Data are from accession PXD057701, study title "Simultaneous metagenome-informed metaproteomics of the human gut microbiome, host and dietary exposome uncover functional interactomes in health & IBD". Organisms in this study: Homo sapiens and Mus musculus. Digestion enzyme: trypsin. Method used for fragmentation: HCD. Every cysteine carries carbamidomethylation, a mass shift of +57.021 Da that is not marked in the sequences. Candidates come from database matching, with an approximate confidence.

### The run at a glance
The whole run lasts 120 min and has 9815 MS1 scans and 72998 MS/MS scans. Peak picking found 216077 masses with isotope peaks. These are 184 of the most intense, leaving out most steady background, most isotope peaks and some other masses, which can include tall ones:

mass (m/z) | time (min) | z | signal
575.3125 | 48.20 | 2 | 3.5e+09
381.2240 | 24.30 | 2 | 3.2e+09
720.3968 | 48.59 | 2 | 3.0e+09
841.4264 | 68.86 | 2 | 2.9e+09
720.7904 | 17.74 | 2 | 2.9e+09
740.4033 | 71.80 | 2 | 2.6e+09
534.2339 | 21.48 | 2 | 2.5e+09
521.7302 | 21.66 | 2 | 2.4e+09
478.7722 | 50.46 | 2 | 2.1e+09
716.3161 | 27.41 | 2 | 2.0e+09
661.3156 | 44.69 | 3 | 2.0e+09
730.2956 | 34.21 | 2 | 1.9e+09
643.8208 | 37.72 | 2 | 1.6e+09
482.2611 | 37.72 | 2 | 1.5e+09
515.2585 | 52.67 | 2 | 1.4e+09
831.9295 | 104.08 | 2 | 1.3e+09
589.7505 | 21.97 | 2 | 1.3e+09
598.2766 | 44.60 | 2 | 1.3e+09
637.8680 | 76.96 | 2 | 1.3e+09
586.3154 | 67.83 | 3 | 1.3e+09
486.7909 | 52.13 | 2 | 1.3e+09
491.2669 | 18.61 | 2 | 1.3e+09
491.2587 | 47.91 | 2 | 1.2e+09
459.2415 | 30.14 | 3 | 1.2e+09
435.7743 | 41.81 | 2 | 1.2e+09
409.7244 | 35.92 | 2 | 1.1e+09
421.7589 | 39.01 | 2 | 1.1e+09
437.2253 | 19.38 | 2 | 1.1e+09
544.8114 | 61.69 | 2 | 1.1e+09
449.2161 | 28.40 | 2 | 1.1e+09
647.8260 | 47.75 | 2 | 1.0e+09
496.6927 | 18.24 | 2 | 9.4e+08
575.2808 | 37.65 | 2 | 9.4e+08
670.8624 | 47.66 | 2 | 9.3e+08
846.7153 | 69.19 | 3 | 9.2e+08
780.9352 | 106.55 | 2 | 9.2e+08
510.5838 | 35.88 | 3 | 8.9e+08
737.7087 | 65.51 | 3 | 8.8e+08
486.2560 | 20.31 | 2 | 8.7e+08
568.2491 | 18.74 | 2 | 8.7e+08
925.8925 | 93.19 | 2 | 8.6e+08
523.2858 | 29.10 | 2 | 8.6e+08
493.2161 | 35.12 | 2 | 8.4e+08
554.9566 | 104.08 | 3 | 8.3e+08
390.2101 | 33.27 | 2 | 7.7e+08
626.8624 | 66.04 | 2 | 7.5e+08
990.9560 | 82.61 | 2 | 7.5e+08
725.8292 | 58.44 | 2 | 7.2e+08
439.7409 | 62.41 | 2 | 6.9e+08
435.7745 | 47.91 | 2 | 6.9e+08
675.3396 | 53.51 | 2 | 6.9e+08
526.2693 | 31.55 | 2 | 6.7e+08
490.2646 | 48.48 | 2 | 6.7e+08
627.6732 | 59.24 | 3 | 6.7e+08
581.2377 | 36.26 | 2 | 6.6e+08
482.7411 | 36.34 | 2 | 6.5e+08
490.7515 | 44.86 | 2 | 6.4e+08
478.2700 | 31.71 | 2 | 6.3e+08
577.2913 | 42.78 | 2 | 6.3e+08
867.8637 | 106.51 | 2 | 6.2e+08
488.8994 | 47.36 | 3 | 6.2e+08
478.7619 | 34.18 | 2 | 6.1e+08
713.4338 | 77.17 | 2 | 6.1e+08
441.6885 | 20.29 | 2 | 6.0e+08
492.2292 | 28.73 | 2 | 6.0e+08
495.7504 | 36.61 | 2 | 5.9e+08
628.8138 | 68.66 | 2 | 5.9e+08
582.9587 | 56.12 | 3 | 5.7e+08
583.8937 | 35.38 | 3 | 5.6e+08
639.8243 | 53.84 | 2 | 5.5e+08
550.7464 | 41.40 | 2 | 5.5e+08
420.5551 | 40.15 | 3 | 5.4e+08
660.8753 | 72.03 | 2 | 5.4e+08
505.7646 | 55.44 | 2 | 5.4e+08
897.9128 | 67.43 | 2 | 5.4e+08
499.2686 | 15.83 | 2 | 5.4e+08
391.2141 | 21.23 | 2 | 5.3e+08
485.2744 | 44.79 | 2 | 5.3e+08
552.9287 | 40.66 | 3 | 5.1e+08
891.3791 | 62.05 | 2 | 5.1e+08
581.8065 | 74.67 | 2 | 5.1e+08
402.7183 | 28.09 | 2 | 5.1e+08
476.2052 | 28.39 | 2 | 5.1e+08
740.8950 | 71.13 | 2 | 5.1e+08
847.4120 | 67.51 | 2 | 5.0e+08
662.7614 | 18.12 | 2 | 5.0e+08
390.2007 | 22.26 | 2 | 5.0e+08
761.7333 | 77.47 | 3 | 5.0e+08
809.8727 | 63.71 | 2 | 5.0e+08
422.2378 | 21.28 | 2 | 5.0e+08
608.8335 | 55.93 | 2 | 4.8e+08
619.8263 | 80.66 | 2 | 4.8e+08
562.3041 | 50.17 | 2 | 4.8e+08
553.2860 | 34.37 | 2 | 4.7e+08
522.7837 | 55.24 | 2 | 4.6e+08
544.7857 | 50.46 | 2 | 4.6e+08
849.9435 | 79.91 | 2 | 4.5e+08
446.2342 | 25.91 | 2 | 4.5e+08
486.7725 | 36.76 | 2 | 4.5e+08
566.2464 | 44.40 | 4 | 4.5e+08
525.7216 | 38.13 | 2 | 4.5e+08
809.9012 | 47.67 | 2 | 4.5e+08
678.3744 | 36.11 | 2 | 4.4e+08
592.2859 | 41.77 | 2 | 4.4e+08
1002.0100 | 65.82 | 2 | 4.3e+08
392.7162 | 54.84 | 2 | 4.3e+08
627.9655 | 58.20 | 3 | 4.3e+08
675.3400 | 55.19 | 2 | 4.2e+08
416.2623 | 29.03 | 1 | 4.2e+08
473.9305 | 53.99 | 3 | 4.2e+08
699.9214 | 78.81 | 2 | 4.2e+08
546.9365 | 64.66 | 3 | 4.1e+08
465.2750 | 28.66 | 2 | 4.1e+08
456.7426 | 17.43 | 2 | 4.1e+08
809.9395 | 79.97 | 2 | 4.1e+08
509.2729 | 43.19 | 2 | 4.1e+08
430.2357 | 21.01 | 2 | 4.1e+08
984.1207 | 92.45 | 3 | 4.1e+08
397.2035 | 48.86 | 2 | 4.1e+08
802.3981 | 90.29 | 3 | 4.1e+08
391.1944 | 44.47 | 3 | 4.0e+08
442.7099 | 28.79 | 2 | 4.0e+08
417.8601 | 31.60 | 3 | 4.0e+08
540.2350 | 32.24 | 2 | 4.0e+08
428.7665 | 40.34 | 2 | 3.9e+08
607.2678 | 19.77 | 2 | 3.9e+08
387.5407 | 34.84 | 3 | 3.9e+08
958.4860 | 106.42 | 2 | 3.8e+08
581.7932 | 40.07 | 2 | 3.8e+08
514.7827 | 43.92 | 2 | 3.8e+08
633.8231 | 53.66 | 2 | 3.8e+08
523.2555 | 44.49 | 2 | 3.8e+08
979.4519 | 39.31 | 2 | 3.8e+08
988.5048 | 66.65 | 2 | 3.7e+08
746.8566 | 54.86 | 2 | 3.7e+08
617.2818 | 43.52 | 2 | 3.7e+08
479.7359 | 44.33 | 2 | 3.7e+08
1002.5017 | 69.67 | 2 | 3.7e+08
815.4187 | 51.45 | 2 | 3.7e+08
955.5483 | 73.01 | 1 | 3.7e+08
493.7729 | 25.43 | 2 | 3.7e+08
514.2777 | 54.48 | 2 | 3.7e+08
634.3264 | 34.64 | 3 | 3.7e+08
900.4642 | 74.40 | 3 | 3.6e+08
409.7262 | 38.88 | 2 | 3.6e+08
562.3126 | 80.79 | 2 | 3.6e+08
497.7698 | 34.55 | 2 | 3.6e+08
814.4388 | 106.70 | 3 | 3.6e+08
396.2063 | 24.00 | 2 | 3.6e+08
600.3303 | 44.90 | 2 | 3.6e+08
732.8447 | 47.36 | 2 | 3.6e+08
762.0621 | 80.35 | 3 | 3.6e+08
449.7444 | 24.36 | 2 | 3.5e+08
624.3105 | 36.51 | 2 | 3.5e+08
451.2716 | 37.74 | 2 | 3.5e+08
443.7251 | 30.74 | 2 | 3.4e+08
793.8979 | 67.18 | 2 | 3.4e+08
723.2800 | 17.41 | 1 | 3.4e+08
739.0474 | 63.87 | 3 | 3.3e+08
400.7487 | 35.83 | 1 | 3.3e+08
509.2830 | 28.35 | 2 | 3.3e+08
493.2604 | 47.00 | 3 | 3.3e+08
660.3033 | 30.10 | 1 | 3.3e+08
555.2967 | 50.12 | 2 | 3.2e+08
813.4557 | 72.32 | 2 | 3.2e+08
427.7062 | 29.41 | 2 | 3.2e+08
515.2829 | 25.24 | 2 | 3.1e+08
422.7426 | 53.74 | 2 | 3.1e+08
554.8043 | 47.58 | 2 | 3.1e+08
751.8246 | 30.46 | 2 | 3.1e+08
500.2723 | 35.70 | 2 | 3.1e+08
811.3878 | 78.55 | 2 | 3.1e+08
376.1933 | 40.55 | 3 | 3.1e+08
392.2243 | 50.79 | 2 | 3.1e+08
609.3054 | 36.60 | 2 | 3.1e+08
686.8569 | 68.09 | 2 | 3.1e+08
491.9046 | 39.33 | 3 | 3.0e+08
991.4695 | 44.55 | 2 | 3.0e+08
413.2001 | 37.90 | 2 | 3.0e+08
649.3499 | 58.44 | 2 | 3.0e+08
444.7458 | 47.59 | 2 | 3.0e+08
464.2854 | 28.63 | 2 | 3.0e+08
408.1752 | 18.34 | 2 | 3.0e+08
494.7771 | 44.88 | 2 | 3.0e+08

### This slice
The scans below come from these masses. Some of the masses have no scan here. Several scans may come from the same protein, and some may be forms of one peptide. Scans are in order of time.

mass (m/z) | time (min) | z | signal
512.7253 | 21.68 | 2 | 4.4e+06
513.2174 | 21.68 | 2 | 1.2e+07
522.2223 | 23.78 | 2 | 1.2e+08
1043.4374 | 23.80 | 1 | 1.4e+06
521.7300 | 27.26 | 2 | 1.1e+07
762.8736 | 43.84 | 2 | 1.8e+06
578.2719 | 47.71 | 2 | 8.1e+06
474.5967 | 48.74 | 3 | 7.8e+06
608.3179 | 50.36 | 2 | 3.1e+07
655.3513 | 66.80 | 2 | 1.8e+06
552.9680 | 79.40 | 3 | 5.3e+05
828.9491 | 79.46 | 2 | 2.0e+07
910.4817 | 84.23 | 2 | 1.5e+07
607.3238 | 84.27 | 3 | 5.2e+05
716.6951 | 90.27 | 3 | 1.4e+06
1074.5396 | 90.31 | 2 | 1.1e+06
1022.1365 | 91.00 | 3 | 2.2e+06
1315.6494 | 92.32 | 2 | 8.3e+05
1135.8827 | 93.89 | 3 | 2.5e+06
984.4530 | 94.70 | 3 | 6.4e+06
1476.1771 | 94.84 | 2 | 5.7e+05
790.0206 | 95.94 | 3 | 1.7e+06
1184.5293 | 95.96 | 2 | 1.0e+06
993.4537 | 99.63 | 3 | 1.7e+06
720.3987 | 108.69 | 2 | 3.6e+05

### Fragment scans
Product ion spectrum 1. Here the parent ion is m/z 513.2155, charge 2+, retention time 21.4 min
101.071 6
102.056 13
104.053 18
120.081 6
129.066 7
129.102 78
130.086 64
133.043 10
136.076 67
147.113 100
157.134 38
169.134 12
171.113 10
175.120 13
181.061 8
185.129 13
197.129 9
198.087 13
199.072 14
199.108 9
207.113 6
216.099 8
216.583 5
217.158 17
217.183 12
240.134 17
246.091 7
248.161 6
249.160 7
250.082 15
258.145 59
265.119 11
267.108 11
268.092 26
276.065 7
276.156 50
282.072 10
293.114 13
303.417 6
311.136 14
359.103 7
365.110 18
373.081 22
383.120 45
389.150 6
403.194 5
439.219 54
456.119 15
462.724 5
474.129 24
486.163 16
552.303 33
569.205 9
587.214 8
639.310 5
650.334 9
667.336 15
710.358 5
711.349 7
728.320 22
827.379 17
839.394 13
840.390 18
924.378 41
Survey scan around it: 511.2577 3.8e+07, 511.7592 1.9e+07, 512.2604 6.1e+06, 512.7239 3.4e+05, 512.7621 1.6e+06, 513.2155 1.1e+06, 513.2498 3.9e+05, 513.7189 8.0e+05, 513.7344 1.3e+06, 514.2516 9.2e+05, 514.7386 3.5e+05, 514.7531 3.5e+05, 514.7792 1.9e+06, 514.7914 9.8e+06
Fragment ions: y1 +K at 147.11; y2 +E at 276.16; y3 +Y at 439.22; y4 +L at 552.30; y5 +D at 667.34; y7 +N(-nh3)C at 924.38; b2 +TN(-nh3) at 199.07; b3 +C at 359.10; b4 +D at 474.13; b5 +L at 587.21; y1-H2O at 129.10; y1-NH3 at 130.09; y2-H2O at 258.15; b2-H2O at 181.06; b4-H2O at 456.12; b5-H2O at 569.21; internal YE-CO at 265.12; internal CD at 276.07; internal YE at 293.11; internal N(-nh3)CD at 373.08; internal CDL at 389.15; internal N(-nh3)CDL at 486.16; E immonium at 102.06; C(cam) immonium at 133.04; Y immonium at 136.08
Proposed peptide: TN(-nh3)CDLYEK
ID confidence: 0.75

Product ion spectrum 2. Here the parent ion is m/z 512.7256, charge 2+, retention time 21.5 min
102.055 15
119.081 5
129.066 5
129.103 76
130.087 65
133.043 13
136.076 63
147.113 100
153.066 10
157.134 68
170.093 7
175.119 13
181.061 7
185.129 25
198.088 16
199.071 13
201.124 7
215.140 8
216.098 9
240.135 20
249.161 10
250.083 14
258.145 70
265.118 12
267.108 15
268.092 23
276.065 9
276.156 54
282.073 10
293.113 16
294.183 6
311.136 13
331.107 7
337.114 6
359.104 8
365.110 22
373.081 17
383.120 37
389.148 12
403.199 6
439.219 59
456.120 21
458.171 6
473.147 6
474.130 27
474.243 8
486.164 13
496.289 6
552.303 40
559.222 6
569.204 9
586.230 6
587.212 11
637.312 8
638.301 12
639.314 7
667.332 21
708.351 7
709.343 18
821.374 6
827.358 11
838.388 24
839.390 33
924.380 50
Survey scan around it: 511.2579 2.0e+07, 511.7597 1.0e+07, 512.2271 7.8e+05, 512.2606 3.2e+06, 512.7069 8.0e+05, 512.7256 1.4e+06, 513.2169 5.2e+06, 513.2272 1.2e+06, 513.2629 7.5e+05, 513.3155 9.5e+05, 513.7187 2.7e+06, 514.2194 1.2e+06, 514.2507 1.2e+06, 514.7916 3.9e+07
Fragment ions: y1 +K at 147.11; y2 +E at 276.16; y3 +Y at 439.22; y4 +L at 552.30; y5 +D at 667.33; y6 +C at 827.36; b2 +T(-h2o)N at 198.09; b4 +CD at 473.15; b5 +L at 586.23; y1-H2O at 129.10; y1-NH3 at 130.09; y2-H2O at 258.15; y7-NH3 at 924.38; b2-NH3 at 181.06; b4-NH3 at 456.12; b5-NH3 at 569.20; a2 at 170.09; internal YE-CO at 265.12; internal CD at 276.07; internal YE at 293.11; internal CDL at 389.15; E immonium at 102.06; C(cam) immonium at 133.04; Y immonium at 136.08
Proposed peptide: T(-h2o)NCDLYEK
ID confidence: 0.85

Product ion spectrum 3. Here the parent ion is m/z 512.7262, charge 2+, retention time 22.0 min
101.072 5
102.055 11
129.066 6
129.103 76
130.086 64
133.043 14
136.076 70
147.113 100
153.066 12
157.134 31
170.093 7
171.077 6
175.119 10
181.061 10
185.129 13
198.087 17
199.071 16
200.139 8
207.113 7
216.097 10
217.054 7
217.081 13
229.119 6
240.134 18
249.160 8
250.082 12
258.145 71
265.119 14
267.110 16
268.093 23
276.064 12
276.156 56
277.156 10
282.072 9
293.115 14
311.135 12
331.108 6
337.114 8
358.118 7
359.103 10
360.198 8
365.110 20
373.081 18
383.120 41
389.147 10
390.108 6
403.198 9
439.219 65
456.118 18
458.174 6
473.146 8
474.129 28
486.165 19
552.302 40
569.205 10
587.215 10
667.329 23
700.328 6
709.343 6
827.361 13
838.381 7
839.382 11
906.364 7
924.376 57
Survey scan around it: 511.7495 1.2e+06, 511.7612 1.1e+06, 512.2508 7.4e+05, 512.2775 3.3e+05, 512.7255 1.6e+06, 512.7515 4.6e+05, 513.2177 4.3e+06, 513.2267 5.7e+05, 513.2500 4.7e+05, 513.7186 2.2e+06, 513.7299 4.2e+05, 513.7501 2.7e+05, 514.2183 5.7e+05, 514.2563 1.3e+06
The same precursor as scan 2. Shared peaks include scan 2's b2, b4, y1, y2, y3, y4, y5 and y6.
Fragment ions: y1 +K at 147.11; y2 +E at 276.16; y3 +Y at 439.22; y4 +L at 552.30; y5 +D at 667.33; y6 +C at 827.36; b2 +T(-h2o)N at 198.09; b3 +C at 358.12; b4 +D at 473.15; y1-H2O at 129.10; y1-NH3 at 130.09; y2-H2O at 258.15; y7-NH3 at 924.38; b2-NH3 at 181.06; b4-NH3 at 456.12; b5-NH3 at 569.21; a2 at 170.09; internal DL at 229.12; internal LY-CO at 249.16; internal YE-CO at 265.12; internal CD at 276.06; internal LY at 277.16; internal YE at 293.12; internal CDL at 389.15; internal NCD at 390.11; E immonium at 102.06; C(cam) immonium at 133.04; Y immonium at 136.08
Proposed peptide: T(-h2o)NCDLYEK
ID confidence: 0.80

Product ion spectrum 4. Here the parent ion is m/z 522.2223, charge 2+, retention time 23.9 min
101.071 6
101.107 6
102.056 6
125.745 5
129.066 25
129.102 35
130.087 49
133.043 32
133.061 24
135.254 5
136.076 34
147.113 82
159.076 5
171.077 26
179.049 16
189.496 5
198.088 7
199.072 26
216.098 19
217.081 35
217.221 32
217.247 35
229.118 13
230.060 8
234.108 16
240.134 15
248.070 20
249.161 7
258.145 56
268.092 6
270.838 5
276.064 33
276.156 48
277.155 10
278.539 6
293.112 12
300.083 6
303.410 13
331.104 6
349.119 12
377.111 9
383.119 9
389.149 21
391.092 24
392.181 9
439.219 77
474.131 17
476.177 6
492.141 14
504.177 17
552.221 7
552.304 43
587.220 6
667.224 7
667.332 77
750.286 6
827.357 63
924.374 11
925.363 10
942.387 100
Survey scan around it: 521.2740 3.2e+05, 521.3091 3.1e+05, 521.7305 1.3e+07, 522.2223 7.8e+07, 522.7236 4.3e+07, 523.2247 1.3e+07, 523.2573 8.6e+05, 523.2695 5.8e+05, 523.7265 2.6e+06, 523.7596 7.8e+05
Compared with scan 2, the neutral mass is about 18.99 Da heavier. Shared peaks include that scan's y1, y2, y3, y4, y5 and y6. Moved by the same mass: scan 2's b2 to 217.08, b4 to 492.14.
Fragment ions: y1 +K at 147.11; y2 +E at 276.16; y3 +Y at 439.22; y4 +L at 552.30; y5 +D at 667.33; y6 +C at 827.36; y7 +N(deam) at 942.39; b2 +TN(deam) at 217.08; b3 +C at 377.11; b4 +D at 492.14; y1-H2O at 129.10; y1-NH3 at 130.09; y2-H2O at 258.15; y7-H2O at 924.37; y7-NH3 at 925.36; b2-H2O at 199.07; b4-H2O at 474.13; b5-H2O at 587.22; b6-H2O at 750.29; a3 at 349.12; internal DL at 229.12; internal N(deam)C-CO at 248.07; internal LY-CO at 249.16; internal N(deam)C at 276.06; internal LY at 277.16; internal YE at 293.11; internal CDL at 389.15; internal N(deam)CD at 391.09; internal DLY at 392.18; internal N(deam)CDL at 504.18; K immonium at 101.11; E immonium at 102.06; C(cam) immonium at 133.04; Y immonium at 136.08
Proposed peptide: TN(deam)CDLYEK
ID confidence: 0.99

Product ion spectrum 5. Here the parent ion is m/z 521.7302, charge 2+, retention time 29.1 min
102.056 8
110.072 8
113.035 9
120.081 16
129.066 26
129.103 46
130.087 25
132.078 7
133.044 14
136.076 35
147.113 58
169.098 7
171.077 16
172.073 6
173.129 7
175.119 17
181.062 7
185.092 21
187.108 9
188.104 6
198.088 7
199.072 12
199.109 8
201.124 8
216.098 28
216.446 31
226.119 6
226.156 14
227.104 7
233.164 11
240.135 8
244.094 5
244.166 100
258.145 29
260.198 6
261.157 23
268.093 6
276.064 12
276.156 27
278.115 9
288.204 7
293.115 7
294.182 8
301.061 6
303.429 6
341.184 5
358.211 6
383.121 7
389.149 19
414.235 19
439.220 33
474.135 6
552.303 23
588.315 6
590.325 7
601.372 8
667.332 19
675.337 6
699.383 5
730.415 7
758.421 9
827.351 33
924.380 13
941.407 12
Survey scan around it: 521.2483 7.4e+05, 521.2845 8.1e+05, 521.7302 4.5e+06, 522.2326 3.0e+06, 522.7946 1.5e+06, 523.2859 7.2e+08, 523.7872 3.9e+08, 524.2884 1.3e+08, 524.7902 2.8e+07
Against scan 4, this peptide measures about 0.98 Da lighter. Shared peaks include that scan's y1, y2, y3, y4 and y5. Shifted by that mass: that scan's b2 to 216.10, y7 to 941.41.
Fragment ions: y1 +K at 147.11; y2 +E at 276.16; y3 +Y at 439.22; y4 +L at 552.30; y5 +D at 667.33; y7 +NC at 941.41; b2 +TN at 216.10; y1-H2O at 129.10; y1-NH3 at 130.09; y2-H2O at 258.15; y7-NH3 at 924.38; b2-H2O at 198.09; b2-NH3 at 199.07; a2 at 188.10; internal CDL at 389.15; E immonium at 102.06; C(cam) immonium at 133.04; Y immonium at 136.08
Proposed peptide: TNCDLYEK
ID confidence: 0.99

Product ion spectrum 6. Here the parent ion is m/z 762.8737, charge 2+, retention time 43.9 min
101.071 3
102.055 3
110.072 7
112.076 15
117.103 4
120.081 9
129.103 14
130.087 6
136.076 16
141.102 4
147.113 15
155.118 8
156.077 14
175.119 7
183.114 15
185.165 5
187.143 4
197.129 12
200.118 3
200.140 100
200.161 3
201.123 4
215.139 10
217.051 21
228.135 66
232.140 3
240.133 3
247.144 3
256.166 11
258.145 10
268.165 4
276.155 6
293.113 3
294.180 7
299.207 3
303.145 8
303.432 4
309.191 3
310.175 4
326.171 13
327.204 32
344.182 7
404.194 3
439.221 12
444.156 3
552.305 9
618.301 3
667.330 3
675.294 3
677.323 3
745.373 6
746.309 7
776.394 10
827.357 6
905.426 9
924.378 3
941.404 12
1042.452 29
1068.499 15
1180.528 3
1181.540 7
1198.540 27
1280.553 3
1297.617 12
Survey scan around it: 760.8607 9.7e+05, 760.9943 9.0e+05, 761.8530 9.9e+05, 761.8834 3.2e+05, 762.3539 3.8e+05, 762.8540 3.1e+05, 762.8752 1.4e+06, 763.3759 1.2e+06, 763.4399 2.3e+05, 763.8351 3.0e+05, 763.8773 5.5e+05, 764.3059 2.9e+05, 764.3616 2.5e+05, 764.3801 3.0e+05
Relative to scan 5, the neutral mass is about 482.29 Da heavier. Recurring here: that scan's y1, y2, y3, y4, y5 and y7.
Fragment ions: y1 +K at 147.11; y2 +E at 276.16; y3 +Y at 439.22; y4 +L at 552.31; y5 +D at 667.33; y6 +C at 827.36; y7 +N at 941.40; y8 +T at 1042.45; y9 +K(fo) at 1198.54; y10 +V at 1297.62; b2 +NL at 228.14; b3 +V at 327.20; y1-H2O at 129.10; y1-NH3 at 130.09; y2-H2O at 258.15; y7-NH3 at 924.38; y9-H2O at 1180.53; b3-H2O at 309.19; b3-NH3 at 310.18; a2 at 200.14; a3 at 299.21; internal VK(fo) at 256.17; internal YE at 293.11; E immonium at 102.06; Y immonium at 136.08
Proposed peptide: NLVK(fo)TNCDLYEK
ID confidence: 0.90

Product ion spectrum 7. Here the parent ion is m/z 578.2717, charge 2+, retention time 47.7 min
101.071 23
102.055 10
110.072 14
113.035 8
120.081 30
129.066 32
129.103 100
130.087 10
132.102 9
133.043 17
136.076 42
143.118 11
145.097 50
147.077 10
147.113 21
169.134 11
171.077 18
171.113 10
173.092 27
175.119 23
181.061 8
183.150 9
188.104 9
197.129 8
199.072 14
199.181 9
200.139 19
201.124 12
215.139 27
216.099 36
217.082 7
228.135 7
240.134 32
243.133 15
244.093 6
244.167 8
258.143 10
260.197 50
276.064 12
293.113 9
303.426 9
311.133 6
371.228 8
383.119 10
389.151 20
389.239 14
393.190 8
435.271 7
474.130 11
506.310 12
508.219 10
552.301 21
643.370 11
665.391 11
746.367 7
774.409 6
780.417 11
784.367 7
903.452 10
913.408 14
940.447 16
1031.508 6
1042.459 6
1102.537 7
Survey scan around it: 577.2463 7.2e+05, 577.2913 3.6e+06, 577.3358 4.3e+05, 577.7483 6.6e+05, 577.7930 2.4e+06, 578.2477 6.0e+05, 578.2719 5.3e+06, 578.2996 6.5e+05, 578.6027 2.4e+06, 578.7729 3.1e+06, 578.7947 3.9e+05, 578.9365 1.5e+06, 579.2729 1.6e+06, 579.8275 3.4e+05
Relative to scan 5, the neutral mass is about 113.08 Da heavier. Recurring here: that scan's b2. Moved by the same mass: scan 5's y1 to 260.20 (y2 here), y2 to 389.24 (y3 here), y3 to 552.30 (y4 here), y4 to 665.39 (y5 here), y5 to 780.42 (y6 here).
Fragment ions: y1 +L at 132.10; y2 +K at 260.20; y3 +E at 389.24; y4 +Y at 552.30; y5 +L at 665.39; y6 +D at 780.42; y7 +C at 940.45; b2 +TN at 216.10; y3-H2O at 371.23; b2-NH3 at 199.07; b4-NH3 at 474.13; a2 at 188.10; internal CDL at 389.15; E immonium at 102.06; C(cam) immonium at 133.04; Y immonium at 136.08
Proposed peptide: TNCDLYEKL
ID confidence: 0.99

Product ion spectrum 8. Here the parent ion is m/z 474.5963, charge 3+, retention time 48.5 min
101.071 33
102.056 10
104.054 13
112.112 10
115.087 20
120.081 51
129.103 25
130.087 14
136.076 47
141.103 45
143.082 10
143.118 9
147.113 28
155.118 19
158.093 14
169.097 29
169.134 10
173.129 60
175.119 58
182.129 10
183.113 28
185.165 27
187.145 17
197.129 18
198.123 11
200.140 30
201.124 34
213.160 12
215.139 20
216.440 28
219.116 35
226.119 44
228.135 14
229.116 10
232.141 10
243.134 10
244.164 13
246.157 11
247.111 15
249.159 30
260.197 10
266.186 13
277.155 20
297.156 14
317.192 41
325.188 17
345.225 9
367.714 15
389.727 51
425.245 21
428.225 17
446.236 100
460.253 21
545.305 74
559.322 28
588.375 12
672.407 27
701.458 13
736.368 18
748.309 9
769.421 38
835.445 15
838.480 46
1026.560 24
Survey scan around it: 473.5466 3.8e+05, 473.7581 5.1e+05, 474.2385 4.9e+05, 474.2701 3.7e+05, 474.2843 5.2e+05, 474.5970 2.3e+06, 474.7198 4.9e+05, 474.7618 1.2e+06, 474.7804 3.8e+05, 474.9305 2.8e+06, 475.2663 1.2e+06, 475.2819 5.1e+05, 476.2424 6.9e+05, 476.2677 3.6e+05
Fragment ions: y1 +R at 175.12; y2 +A at 246.16; y3 +A at 317.19; y4 +E at 446.24; y5 +V at 545.31; y8 +PT(-h2o)L at 838.48; y10 +ST at 1026.56; b2 +AP at 169.10; b3 +Q at 297.16; y1-NH3 at 158.09; y4-H2O at 428.23; a2 at 141.10; internal PQV at 325.19; Q immonium at 101.07; E immonium at 102.06
Proposed peptide: APQVSTPT(-h2o)LVEAAR
ID confidence: 0.80

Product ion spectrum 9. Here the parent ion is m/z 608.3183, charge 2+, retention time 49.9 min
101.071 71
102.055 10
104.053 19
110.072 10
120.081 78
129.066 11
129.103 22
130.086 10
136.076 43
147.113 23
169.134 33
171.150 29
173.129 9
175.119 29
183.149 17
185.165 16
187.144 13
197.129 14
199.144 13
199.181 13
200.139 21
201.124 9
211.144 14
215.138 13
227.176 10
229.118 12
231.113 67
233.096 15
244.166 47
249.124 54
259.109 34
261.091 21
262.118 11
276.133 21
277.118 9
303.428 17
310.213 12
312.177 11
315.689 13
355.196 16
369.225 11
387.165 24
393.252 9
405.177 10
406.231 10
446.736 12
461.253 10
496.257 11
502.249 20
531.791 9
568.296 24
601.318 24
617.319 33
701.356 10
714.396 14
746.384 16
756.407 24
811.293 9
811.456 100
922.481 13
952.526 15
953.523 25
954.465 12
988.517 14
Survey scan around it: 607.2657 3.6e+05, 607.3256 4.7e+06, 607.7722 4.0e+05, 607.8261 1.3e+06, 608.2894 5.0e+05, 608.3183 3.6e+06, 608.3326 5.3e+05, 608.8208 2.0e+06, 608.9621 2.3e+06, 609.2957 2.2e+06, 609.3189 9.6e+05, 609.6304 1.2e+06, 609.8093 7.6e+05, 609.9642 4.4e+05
Fragment ions: y1 +K at 147.11; y2 +P at 244.17; y4 +EE at 502.25; y5 +V at 601.32; y7 +PL at 811.46; y7²⁺ at 406.23; b2 +EF at 277.12; b3 +Q at 405.18; y1-H2O at 129.10; y1-NH3 at 130.09; y3-H2O at 355.20; y8-NH3 at 922.48; y8-H2O²⁺ at 461.25; b2-H2O at 259.11; b3-H2O at 387.17; a1 at 102.06; a2 at 249.12; internal PLV at 310.21; internal PLVEE at 568.30; Q immonium at 101.07; F immonium at 120.08
Proposed peptide: EFQPLVEEPK
ID confidence: 0.99

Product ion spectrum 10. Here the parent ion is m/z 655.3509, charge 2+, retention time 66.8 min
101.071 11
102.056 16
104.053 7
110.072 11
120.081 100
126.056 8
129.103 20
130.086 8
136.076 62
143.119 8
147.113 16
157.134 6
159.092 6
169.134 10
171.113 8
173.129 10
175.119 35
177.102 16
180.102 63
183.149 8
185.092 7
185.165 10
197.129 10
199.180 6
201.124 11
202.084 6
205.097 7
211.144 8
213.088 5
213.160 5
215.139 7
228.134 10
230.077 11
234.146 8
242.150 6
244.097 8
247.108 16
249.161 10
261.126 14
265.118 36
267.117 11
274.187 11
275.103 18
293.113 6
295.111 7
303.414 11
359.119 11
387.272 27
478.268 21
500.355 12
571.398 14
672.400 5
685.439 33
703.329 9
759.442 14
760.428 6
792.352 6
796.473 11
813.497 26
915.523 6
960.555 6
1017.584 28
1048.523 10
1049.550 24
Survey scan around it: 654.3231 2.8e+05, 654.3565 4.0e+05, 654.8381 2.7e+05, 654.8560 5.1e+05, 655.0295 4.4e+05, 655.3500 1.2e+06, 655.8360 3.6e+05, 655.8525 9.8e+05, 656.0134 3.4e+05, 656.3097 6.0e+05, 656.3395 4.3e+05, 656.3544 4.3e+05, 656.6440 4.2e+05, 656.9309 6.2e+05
Fragment ions: y1 +R at 175.12; y2 +V at 274.19; y3 +L at 387.27; y4 +I at 500.36; y5 +A at 571.40; y6 +N at 685.44; y7 +Q at 813.50; y8 +F at 960.56; y9 +G at 1017.58; b2 +EY at 293.11; y7-NH3 at 796.47; b2-H2O at 275.10; a1 at 102.06; a2 at 265.12; internal GF-CO at 177.10; internal LV-CO at 185.17; internal GF at 205.10; internal LV at 213.16; Q immonium at 101.07; F immonium at 120.08; Y immonium at 136.08
Proposed peptide: EYGFQNAILVR
ID confidence: 0.50
Could also be: EYGFQNALIVR, 0.50
These differ only by I and L, which have the same mass.

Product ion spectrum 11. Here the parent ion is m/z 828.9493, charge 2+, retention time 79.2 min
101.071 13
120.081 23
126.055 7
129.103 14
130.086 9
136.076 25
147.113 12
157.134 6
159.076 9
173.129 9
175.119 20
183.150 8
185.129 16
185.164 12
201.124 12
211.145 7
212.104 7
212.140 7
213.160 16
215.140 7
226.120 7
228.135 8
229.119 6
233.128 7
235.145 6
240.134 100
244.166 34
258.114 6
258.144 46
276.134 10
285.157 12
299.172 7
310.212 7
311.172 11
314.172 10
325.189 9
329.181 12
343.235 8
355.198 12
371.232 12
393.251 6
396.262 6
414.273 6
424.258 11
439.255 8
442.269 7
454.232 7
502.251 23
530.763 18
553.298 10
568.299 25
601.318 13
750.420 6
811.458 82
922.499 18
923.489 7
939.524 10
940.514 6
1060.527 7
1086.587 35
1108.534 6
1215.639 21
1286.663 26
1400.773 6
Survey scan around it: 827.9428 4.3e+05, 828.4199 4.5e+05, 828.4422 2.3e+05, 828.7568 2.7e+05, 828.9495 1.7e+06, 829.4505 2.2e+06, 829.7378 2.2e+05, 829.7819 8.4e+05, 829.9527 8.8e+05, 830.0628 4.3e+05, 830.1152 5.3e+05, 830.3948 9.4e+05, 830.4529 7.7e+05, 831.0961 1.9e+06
Relative to scan 9, this peptide measures about 441.26 Da heavier. Shared peaks include that scan's y1, y2, y4, y5 and y7.
Fragment ions: y1 +K at 147.11; y2 +P at 244.17; y4 +EE at 502.25; y5 +V at 601.32; y7 +PL at 811.46; y8 +Q at 939.52; y9 +F at 1086.59; y10 +E at 1215.64; y11 +A at 1286.66; b2 +GT at 159.08; b3 +V at 258.14; b4 +L at 371.23; b5 +A at 442.27; y1-H2O at 129.10; y1-NH3 at 130.09; y3-H2O at 355.20; y8-NH3 at 922.50; b3-H2O at 240.13; b5-H2O at 424.26; b6-H2O at 553.30; a4 at 343.24; a5 at 414.27; internal LA-CO at 157.13; internal TV-CO at 173.13; internal PL-CO at 183.15; internal LA at 185.13; internal VL-CO at 185.16; internal TV at 201.12; internal PL at 211.15; internal VL at 213.16; internal QP at 226.12; internal VE at 229.12; internal FQ at 276.13; internal PLV at 310.21; internal LAE at 314.17; internal PLVE at 439.26; internal PLVEE at 568.30; Q immonium at 101.07; F immonium at 120.08
Proposed peptide: GTVLAEFQPLVEEPK
ID confidence: 0.99

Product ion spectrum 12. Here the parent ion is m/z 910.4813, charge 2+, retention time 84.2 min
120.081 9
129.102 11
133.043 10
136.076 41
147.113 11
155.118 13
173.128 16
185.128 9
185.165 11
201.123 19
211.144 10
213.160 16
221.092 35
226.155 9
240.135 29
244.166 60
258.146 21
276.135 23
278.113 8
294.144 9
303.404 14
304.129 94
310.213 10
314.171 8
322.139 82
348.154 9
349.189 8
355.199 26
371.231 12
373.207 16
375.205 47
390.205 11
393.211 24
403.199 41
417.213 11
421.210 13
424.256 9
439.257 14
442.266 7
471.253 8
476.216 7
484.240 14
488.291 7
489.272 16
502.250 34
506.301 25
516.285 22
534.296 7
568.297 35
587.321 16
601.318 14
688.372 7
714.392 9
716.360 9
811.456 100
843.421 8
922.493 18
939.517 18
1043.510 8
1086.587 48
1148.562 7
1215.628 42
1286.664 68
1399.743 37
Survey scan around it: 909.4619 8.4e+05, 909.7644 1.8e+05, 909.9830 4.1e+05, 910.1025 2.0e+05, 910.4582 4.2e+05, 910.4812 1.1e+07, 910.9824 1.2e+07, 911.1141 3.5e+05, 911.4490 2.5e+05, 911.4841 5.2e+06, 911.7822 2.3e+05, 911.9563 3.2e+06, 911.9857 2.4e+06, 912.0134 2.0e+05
Against scan 11, this peptide measures about 163.06 Da heavier. Shared peaks include scan 11's y2, y4, y5, y7, y8, y9, y10 and y11. Moved by the same mass: scan 11's b2 to 322.14 (b3 here), b3 to 421.21 (b4 here), b4 to 534.30 (b5 here).
Fragment ions: y1 +K at 147.11; y2 +P at 244.17; y3 +E at 373.21; y4 +E at 502.25; y5 +V at 601.32; y7 +PL at 811.46; y8 +Q at 939.52; y9 +F at 1086.59; y10 +E at 1215.63; y11 +A at 1286.66; y12 +L at 1399.74; b2 +YG at 221.09; b3 +T at 322.14; b4 +V at 421.21; b5 +L at 534.30; y1-H2O at 129.10; y2-H2O at 226.16; y3-H2O at 355.20; y4-H2O at 484.24; y8-NH3 at 922.49; b3-H2O at 304.13; b4-H2O at 403.20; b5-H2O at 516.29; b6-H2O at 587.32; b7-H2O at 716.36; a3 at 294.14; a4 at 393.21; a5 at 506.30; internal TV-CO at 173.13; internal LA at 185.13; internal VL-CO at 185.17; internal TV at 201.12; internal PL at 211.14; internal VL at 213.16; internal GTV-H2O at 240.14; internal GTV at 258.15; internal FQ at 276.14; internal PLV at 310.21; internal LAE at 314.17; internal AEF at 348.15; internal GTVL at 371.23; internal PLVE at 439.26; internal AEFQ at 476.22; internal PLVEE at 568.30; F immonium at 120.08; Y immonium at 136.08
Proposed peptide: YGTVLAEFQPLVEEPK
ID confidence: 0.99

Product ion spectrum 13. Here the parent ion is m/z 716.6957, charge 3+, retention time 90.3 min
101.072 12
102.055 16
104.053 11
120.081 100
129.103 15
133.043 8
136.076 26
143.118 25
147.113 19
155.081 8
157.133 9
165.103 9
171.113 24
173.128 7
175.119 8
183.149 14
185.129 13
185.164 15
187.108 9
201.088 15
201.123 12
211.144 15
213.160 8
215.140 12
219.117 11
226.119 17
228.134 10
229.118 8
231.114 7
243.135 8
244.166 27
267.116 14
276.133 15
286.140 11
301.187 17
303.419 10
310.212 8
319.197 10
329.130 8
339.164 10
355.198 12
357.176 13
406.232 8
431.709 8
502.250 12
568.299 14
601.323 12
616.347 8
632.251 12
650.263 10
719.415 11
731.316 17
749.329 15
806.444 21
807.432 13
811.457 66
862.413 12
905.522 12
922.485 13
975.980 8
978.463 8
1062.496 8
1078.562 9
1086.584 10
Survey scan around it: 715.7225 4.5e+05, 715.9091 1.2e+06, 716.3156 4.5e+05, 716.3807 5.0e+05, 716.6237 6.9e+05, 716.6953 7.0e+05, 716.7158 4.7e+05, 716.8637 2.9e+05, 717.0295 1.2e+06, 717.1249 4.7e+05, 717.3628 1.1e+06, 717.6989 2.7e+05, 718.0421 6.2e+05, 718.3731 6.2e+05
Against scan 12, the neutral mass is about 328.12 Da heavier. Recurring here: that scan's y1, y2, y4, y5, y7 and y9. Shifted by that mass: that scan's b3 to 650.26 (b6 here), b4 to 749.33 (b7 here), b5 to 862.41 (b8 here).
Fragment ions: y1 +K at 147.11; y2 +P at 244.17; y3²⁺ +E at 187.11; y4 +E at 502.25; y5 +V at 601.32; y7 +PL at 811.46; y7²⁺ at 406.23; y9 +FQ at 1086.58; b3 +PAC at 329.13; b6 +YGT at 650.26; b7 +V at 749.33; b8 +L at 862.41; b10 +AE at 1062.50; y1-H2O at 129.10; y3-H2O at 355.20; y8-NH3 at 922.49; b6-H2O at 632.25; b7-H2O at 731.32; internal LA-CO at 157.13; internal TV-CO at 173.13; internal PL-CO at 183.15; internal LA at 185.13; internal VL-CO at 185.16; internal AE at 201.09; internal TV at 201.12; internal PL at 211.14; internal VL at 213.16; internal QP at 226.12; internal VE at 229.12; internal FQ at 276.13; internal PLV at 310.21; internal PLVEE at 568.30; Q immonium at 101.07; E immonium at 102.06; F immonium at 120.08; C(cam) immonium at 133.04; Y immonium at 136.08
Proposed peptide: PACYGTVLAEFQPLVEEPK
ID confidence: 0.99

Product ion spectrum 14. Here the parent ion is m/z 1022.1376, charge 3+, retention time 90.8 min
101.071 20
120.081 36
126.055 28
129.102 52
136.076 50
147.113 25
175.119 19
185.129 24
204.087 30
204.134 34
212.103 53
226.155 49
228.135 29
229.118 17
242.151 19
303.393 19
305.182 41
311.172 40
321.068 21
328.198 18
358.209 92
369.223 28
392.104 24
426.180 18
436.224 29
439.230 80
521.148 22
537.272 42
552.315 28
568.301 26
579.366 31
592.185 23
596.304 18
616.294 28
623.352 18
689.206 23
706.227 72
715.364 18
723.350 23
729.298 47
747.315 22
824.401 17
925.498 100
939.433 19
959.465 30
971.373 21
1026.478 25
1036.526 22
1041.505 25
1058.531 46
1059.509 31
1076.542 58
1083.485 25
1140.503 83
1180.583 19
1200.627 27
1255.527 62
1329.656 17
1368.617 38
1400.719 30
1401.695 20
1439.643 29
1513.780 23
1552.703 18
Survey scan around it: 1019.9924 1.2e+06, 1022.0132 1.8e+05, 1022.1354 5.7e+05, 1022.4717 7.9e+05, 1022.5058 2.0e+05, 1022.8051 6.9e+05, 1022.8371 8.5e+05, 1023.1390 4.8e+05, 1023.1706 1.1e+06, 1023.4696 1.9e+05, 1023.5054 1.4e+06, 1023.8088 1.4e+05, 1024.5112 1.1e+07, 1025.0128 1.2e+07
Fragment ions: y3 +PKN at 358.21; y5 +EE at 616.29; y6 +V at 715.36; y8 +PL at 925.50; y10 +FQ at 1200.63; y11 +E at 1329.66; y13 +LA at 1513.78; b2 +CC at 321.07; b3 +A at 392.10; b4 +E at 521.15; b5 +A at 592.19; b6 +N at 706.23; b9 +PPA at 971.37; y9-NH3 at 1036.53; b6-NH3 at 689.21; internal PPAC at 426.18; internal PLVEE at 568.30; Q immonium at 101.07; F immonium at 120.08; Y immonium at 136.08
Proposed peptide: CCAEANPPACYGTVLAEFQPLVEEPKN
ID confidence: 0.99

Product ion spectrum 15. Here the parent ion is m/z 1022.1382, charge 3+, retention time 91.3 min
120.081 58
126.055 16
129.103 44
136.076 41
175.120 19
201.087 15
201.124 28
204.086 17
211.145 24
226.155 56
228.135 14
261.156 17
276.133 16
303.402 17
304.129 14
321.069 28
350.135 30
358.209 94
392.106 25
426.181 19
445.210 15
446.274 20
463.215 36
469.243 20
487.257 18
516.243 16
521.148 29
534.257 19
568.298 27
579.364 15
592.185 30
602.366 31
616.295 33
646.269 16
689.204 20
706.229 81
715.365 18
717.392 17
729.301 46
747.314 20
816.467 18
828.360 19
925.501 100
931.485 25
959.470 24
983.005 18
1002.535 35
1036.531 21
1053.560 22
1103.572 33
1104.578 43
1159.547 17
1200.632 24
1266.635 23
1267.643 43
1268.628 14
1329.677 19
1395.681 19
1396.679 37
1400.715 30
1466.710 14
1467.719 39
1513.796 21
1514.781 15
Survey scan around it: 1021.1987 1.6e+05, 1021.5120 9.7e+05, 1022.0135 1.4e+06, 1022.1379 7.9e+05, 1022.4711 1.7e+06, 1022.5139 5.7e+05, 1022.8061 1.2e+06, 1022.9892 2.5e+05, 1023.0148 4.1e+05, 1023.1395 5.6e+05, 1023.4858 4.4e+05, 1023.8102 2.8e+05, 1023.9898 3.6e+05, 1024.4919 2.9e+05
Same precursor as scan 14. The peaks in common include that scan's b6, y3, y5, y6, y8, y10, y11 and y13.
Fragment ions: y2 +KN at 261.16; y3 +P at 358.21; y4 +E at 487.26; y5 +E at 616.30; y6 +V at 715.37; y8 +PL at 925.50; y9 +Q at 1053.56; y10 +F at 1200.63; y11 +E at 1329.68; y12 +A at 1400.72; y13 +L at 1513.80; b2 +CC at 321.07; b3 +A at 392.11; b4 +E at 521.15; b5 +A at 592.19; b6 +N at 706.23; y4-H2O at 469.24; y9-NH3 at 1036.53; b6-NH3 at 689.20; internal AE at 201.09; internal TV at 201.12; internal PL at 211.15; internal PK at 226.16; internal FQ at 276.13; internal PPAC at 426.18; internal PLVEE at 568.30; internal PPACYG at 646.27; F immonium at 120.08; Y immonium at 136.08
Proposed peptide: CCAEANPPACYGTVLAEFQPLVEEPKN
ID confidence: 0.99

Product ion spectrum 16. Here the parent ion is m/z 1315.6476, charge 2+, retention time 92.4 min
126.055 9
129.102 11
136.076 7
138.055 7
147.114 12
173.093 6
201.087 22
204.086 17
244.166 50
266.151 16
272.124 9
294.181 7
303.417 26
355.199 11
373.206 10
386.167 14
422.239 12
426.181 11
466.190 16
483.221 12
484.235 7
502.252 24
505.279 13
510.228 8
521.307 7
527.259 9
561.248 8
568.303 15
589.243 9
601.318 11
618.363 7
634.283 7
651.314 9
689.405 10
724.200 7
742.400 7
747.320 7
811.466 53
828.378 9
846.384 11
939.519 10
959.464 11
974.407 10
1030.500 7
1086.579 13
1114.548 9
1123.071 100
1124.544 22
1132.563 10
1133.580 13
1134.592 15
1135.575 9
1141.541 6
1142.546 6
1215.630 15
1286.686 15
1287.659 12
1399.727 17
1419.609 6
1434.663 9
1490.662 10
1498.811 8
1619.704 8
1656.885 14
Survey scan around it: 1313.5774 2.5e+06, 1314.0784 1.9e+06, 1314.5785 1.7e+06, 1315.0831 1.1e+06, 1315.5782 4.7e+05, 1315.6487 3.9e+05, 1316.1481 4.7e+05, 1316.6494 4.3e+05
Against scan 13, the neutral mass is about 482.22 Da heavier. Shared peaks include that scan's y1, y2, y4, y5, y7 and y9.
Fragment ions: y1 +K at 147.11; y2 +P at 244.17; y3 +E at 373.21; y4 +E at 502.25; y5 +V at 601.32; y7 +PL at 811.47; y8 +Q at 939.52; y9 +F at 1086.58; y10 +E at 1215.63; y11 +A at 1286.69; y12 +L at 1399.73; y13 +V at 1498.81; y15 +GT at 1656.89; y20²⁺ at 1123.07; b2 +AE at 201.09; b3 +A at 272.12; b4 +N at 386.17; b5 +P at 483.22; b7 +PA at 651.31; b9 +CY at 974.41; y1-H2O at 129.10; y3-H2O at 355.20; y4-H2O at 484.24; y20-NH3²⁺ at 1114.55; b5-NH3 at 466.19; b7-NH3 at 634.28; a2 at 173.09; internal PPA at 266.15; internal PPAC at 426.18; internal PLVEE at 568.30; internal PPACY at 589.24; Y immonium at 136.08
Proposed peptide: AEANPPACYGTVLAEFQPLVEEPK
ID confidence: 0.99

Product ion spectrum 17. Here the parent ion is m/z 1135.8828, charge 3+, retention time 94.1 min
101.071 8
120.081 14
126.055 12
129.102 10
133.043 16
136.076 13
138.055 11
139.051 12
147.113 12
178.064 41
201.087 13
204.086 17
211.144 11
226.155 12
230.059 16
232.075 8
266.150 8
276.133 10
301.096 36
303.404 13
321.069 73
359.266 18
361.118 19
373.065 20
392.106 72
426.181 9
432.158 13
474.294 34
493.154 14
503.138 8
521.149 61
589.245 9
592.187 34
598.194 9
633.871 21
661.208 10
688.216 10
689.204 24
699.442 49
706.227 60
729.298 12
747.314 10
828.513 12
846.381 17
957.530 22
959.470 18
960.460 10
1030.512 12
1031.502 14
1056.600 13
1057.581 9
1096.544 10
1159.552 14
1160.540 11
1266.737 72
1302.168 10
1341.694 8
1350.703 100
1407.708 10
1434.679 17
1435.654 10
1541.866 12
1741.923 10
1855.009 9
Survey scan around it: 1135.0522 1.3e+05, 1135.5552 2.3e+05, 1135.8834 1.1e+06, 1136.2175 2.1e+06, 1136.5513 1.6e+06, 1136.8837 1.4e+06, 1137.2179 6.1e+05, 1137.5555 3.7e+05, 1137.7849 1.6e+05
Relative to scan 15, the neutral mass is about 341.23 Da heavier. Shared peaks include scan 15's b2, b3, b4, b5 and b6. Shifted by that mass: scan 15's y3 to 699.44 (y6 here), y5 to 957.53 (y8 here), y6 to 1056.60 (y9 here), y8 to 1266.74 (y11 here), y10 to 1541.87 (y13 here).
Fragment ions: y1 +K at 147.11; y3 +LV at 359.27; y4 +N(deam) at 474.29; y6 +PK at 699.44; y8 +EE at 957.53; y9 +V at 1056.60; y11 +PL at 1266.74; y11²⁺ at 633.87; y13 +FQ at 1541.87; y15 +AE at 1741.92; y16 +L at 1855.01; y23²⁺ at 1302.17; y24²⁺ +P at 1350.70; y25²⁺ +N at 1407.71; b2 +CC at 321.07; b3 +A at 392.11; b4 +E at 521.15; b5 +A at 592.19; b6 +N at 706.23; y1-H2O at 129.10; y24-H2O²⁺ at 1341.69; b4-H2O at 503.14; b6-H2O at 688.22; b6-NH3 at 689.20; a1 at 133.04; a4 at 493.15; internal AE at 201.09; internal PL at 211.14; internal PK at 226.16; internal CA at 232.08; internal PPA at 266.15; internal FQ at 276.13; internal CAE at 361.12; internal PPAC at 426.18; internal CAEA at 432.16; internal PPACY at 589.25; Q immonium at 101.07; F immonium at 120.08; Y immonium at 136.08
Proposed peptide: CCAEANPPACYGTVLAEFQPLVEEPKN(deam)LVK
ID confidence: 0.99

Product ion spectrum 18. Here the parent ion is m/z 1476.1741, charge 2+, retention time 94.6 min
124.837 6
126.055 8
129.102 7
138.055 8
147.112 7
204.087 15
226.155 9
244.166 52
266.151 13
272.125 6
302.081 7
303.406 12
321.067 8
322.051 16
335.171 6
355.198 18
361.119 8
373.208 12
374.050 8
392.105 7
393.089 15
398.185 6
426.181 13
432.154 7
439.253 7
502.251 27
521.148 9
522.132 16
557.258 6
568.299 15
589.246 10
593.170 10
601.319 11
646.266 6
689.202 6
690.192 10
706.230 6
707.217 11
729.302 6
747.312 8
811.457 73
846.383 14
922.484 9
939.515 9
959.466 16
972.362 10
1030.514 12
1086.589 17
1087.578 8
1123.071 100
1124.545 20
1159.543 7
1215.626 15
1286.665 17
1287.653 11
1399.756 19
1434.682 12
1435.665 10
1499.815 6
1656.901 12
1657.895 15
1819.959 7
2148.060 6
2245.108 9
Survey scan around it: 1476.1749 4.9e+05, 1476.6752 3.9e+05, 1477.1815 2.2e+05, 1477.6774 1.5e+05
Fragment ions: none made
Proposed peptide: no peptide assigned

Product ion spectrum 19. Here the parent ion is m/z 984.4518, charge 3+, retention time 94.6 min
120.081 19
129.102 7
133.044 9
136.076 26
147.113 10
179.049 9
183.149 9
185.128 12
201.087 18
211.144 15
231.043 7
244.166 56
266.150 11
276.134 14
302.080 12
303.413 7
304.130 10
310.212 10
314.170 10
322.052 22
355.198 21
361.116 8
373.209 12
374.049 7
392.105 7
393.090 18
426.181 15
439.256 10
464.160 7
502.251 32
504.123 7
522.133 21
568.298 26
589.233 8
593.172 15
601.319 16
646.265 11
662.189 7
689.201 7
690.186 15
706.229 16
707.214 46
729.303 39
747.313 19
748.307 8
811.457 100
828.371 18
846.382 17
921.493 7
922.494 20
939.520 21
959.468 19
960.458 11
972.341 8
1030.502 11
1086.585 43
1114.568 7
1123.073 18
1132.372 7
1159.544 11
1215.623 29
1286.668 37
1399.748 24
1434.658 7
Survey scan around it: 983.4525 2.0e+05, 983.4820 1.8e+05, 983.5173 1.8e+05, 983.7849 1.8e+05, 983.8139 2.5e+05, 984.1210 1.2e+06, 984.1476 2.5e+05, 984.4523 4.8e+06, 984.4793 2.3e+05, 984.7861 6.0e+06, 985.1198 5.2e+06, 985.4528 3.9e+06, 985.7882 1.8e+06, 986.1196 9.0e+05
Fragment ions: none made
Proposed peptide: none found

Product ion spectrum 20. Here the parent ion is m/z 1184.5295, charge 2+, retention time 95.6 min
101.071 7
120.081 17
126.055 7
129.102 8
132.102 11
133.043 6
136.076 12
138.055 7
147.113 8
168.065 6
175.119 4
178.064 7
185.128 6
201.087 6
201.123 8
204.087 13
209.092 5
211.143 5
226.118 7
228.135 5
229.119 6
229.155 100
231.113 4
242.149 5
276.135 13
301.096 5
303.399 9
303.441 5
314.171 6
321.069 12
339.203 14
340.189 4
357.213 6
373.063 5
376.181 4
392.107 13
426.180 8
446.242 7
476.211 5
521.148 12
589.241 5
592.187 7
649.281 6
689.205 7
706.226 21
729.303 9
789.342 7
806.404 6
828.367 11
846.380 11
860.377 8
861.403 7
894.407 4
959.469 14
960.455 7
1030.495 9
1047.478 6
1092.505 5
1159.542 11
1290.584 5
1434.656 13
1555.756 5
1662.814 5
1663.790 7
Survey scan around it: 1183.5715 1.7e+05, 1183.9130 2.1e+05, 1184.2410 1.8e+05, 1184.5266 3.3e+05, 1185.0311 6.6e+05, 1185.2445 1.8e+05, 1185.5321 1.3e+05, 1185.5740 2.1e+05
Relative to scan 14, this peptide measures about 696.35 Da lighter. Shared peaks include that scan's b2, b3, b4, b5 and b6. Shifted by that mass: that scan's y8 to 229.16 (y2 here).
Fragment ions: y1 +L at 132.10; y2 +P at 229.16; y3 +Q at 357.21; y15 at 1662.81; b2 +CC at 321.07; b3 +A at 392.11; b4 +E at 521.15; b5 +A at 592.19; b6 +N at 706.23; y2-H2O at 211.14; y3-H2O at 339.20; y3-NH3 at 340.19; b6-NH3 at 689.21; a1 at 133.04; internal LAE at 314.17; internal PPAC at 426.18; internal AEFQ at 476.21; internal PPACY at 589.24; Q immonium at 101.07; F immonium at 120.08; Y immonium at 136.08
Proposed peptide: CCAEANPPACYGTVLAEFQPL
ID confidence: 0.90

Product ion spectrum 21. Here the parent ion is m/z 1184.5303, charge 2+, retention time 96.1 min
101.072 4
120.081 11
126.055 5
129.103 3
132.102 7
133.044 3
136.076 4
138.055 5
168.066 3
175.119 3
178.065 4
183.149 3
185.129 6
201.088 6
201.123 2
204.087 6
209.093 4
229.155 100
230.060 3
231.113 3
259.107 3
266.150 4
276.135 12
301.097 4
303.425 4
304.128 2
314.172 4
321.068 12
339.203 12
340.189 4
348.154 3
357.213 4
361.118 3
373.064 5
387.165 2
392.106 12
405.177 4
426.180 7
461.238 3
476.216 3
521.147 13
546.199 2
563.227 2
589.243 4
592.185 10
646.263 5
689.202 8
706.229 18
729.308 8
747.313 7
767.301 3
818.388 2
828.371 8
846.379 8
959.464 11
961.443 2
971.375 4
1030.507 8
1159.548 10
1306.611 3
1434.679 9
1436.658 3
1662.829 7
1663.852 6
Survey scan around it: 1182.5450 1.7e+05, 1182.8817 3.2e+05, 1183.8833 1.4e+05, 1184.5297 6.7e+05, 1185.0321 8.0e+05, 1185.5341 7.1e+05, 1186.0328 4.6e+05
The same precursor as scan 20. Recurring here: scan 20's b3, b4, b5, b6, y1, y2, y3 and y15.
Fragment ions: y1 +L at 132.10; y2 +P at 229.16; y3 +Q at 357.21; y15 at 1662.83; b2 +CC at 321.07; b3 +A at 392.11; b4 +E at 521.15; b5 +A at 592.19; b6 +N at 706.23; b9 +PPA at 971.38; y3-H2O at 339.20; y3-NH3 at 340.19; b6-NH3 at 689.20; a1 at 133.04; internal LA at 185.13; internal AE at 201.09; internal TV at 201.12; internal PPA at 266.15; internal FQ at 276.14; internal LAE at 314.17; internal AEF at 348.15; internal CAE at 361.12; internal EFQ-H2O at 387.17; internal EFQ at 405.18; internal PPAC at 426.18; internal LAEF at 461.24; internal AEFQ at 476.22; internal PPACY at 589.24; internal PPACYG at 646.26; Q immonium at 101.07; F immonium at 120.08; Y immonium at 136.08
Proposed peptide: CCAEANPPACYGTVLAEFQPL
ID confidence: 0.90

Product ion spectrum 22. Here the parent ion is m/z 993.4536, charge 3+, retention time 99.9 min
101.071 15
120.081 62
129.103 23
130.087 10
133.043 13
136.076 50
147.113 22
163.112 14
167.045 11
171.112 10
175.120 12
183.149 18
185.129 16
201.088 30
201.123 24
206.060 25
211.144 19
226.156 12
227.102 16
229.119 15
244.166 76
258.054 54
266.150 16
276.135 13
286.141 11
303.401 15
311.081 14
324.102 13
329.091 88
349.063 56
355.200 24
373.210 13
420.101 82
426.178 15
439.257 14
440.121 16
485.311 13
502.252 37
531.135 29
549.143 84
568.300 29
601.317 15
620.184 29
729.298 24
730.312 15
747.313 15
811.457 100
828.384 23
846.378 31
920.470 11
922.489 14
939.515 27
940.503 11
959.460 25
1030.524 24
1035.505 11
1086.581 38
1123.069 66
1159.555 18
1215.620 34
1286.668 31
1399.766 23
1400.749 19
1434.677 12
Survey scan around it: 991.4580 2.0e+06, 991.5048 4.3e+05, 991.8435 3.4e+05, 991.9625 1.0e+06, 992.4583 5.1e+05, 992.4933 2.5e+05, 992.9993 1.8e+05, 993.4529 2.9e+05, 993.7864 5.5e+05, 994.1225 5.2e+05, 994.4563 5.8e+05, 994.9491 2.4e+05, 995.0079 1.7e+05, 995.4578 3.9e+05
Against scan 16, this peptide measures about 348.06 Da heavier. Shared peaks include scan 16's y4, y5, y7, y8, y9, y10, y11 and y20²⁺. Shifted by that mass: scan 16's b2 to 549.14 (b4 here), b3 to 620.18 (b5 here).
Fragment ions: y1 +K at 147.11; y2 +P at 244.17; y3 +E at 373.21; y4 +E at 502.25; y5 +V at 601.32; y7 +PL at 811.46; y8 +Q at 939.52; y9 +F at 1086.58; y10 +E at 1215.62; y11 +A at 1286.67; y12 +L at 1399.77; y20²⁺ at 1123.07; b2 +(fo)-CC at 349.06; b3 +A at 420.10; b4 +E at 549.14; b5 +A at 620.18; y1-H2O at 129.10; y1-NH3 at 130.09; y2-H2O at 226.16; y3-H2O at 355.20; y8-NH3 at 922.49; b4-H2O at 531.14; internal PL-CO at 183.15; internal LA at 185.13; internal AE at 201.09; internal TV at 201.12; internal PL at 211.14; internal EP at 227.10; internal VE at 229.12; internal PPA at 266.15; internal FQ at 276.14; internal CY at 324.10; internal PPAC at 426.18; internal PLVE at 439.26; internal PLVEE at 568.30; Q immonium at 101.07; F immonium at 120.08; C(cam) immonium at 133.04; Y immonium at 136.08
Proposed peptide: (fo)-CCAEANPPACYGTVLAEFQPLVEEPK
ID confidence: 0.90

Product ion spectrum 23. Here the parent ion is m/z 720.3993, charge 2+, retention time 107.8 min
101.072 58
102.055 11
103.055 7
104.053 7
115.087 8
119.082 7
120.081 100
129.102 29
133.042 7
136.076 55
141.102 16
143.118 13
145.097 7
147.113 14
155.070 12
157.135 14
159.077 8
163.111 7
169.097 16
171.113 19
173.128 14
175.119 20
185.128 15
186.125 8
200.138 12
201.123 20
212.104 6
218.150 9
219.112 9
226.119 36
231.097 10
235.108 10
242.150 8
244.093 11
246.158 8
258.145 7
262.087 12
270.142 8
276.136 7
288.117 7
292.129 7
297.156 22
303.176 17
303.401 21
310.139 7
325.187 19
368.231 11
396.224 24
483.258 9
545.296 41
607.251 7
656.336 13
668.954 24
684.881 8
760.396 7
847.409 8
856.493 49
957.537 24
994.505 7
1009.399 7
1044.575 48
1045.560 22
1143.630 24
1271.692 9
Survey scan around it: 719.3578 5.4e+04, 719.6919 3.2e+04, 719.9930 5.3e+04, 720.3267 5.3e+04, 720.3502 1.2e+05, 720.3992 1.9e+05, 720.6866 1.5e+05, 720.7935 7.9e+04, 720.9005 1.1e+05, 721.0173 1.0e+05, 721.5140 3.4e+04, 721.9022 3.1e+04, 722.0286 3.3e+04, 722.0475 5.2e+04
Fragment ions: y1 +R at 175.12; y2 +A at 246.16; y5 +VEA at 545.30; y8 +PTL at 856.49; y9 +T at 957.54; y10 +S at 1044.58; y11 +V at 1143.63; y12 +Q at 1271.69; y13²⁺ +P at 684.88; b2 +AP at 169.10; b3 +Q at 297.16; b4 +V at 396.22; b5 +S at 483.26; a2 at 141.10; a4 at 368.23; internal PQV at 325.19; Q immonium at 101.07; E immonium at 102.06
Proposed peptide: APQVSTPTLVEAAR
ID confidence: 0.99

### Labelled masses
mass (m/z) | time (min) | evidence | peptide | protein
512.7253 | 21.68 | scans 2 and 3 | T(-h2o)NCDLYEK | Alb
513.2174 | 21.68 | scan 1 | TN(-nh3)CDLYEK (uncertain) | Alb, if the peptide is right
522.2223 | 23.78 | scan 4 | TN(deam)CDLYEK | Alb
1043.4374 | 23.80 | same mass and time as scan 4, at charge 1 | TN(deam)CDLYEK | Alb
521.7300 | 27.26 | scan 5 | TNCDLYEK | Alb
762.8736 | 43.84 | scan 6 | NLVK(fo)TNCDLYEK | Alb
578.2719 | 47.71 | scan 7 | TNCDLYEKL | Alb
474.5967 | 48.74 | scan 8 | APQVSTPT(-h2o)LVEAAR (uncertain) | Alb, if the peptide is right
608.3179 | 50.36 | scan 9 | EFQPLVEEPK | Alb
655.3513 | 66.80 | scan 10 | EYGFQNAILVR (I or L uncertain) | Alb
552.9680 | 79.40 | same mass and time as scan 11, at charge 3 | GTVLAEFQPLVEEPK | Alb
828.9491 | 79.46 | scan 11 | GTVLAEFQPLVEEPK | Alb
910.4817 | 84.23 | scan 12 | YGTVLAEFQPLVEEPK | Alb
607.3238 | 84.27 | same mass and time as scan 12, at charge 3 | YGTVLAEFQPLVEEPK | Alb
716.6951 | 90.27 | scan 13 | PACYGTVLAEFQPLVEEPK | Alb
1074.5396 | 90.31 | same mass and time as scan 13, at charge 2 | PACYGTVLAEFQPLVEEPK | Alb
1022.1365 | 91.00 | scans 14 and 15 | CCAEANPPACYGTVLAEFQPLVEEPKN | Alb
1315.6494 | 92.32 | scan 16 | AEANPPACYGTVLAEFQPLVEEPK | Alb
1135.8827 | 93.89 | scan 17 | CCAEANPPACYGTVLAEFQPLVEEPKN(deam)LVK | Alb
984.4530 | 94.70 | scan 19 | not assigned | -
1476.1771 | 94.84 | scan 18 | not assigned | -
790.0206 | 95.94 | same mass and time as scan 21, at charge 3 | CCAEANPPACYGTVLAEFQPL | Alb
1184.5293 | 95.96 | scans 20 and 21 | CCAEANPPACYGTVLAEFQPL | Alb
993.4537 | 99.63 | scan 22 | (fo)-CCAEANPPACYGTVLAEFQPLVEEPK | Alb
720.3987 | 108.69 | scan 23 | APQVSTPTLVEAAR | Alb

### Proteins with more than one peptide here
- Scans 2, 4, 5, 6, 7, 9, 10, 11, 12, 13, 14, 15, 16, 17, 20, 21, 22 and 23: 14 peptides of Albumin (Alb, P07724, Mus musculus). These scans cover residues 384-422, 424-434 and 439-452 of its 608 residues. Scans 1, 3 and 8 may belong here too.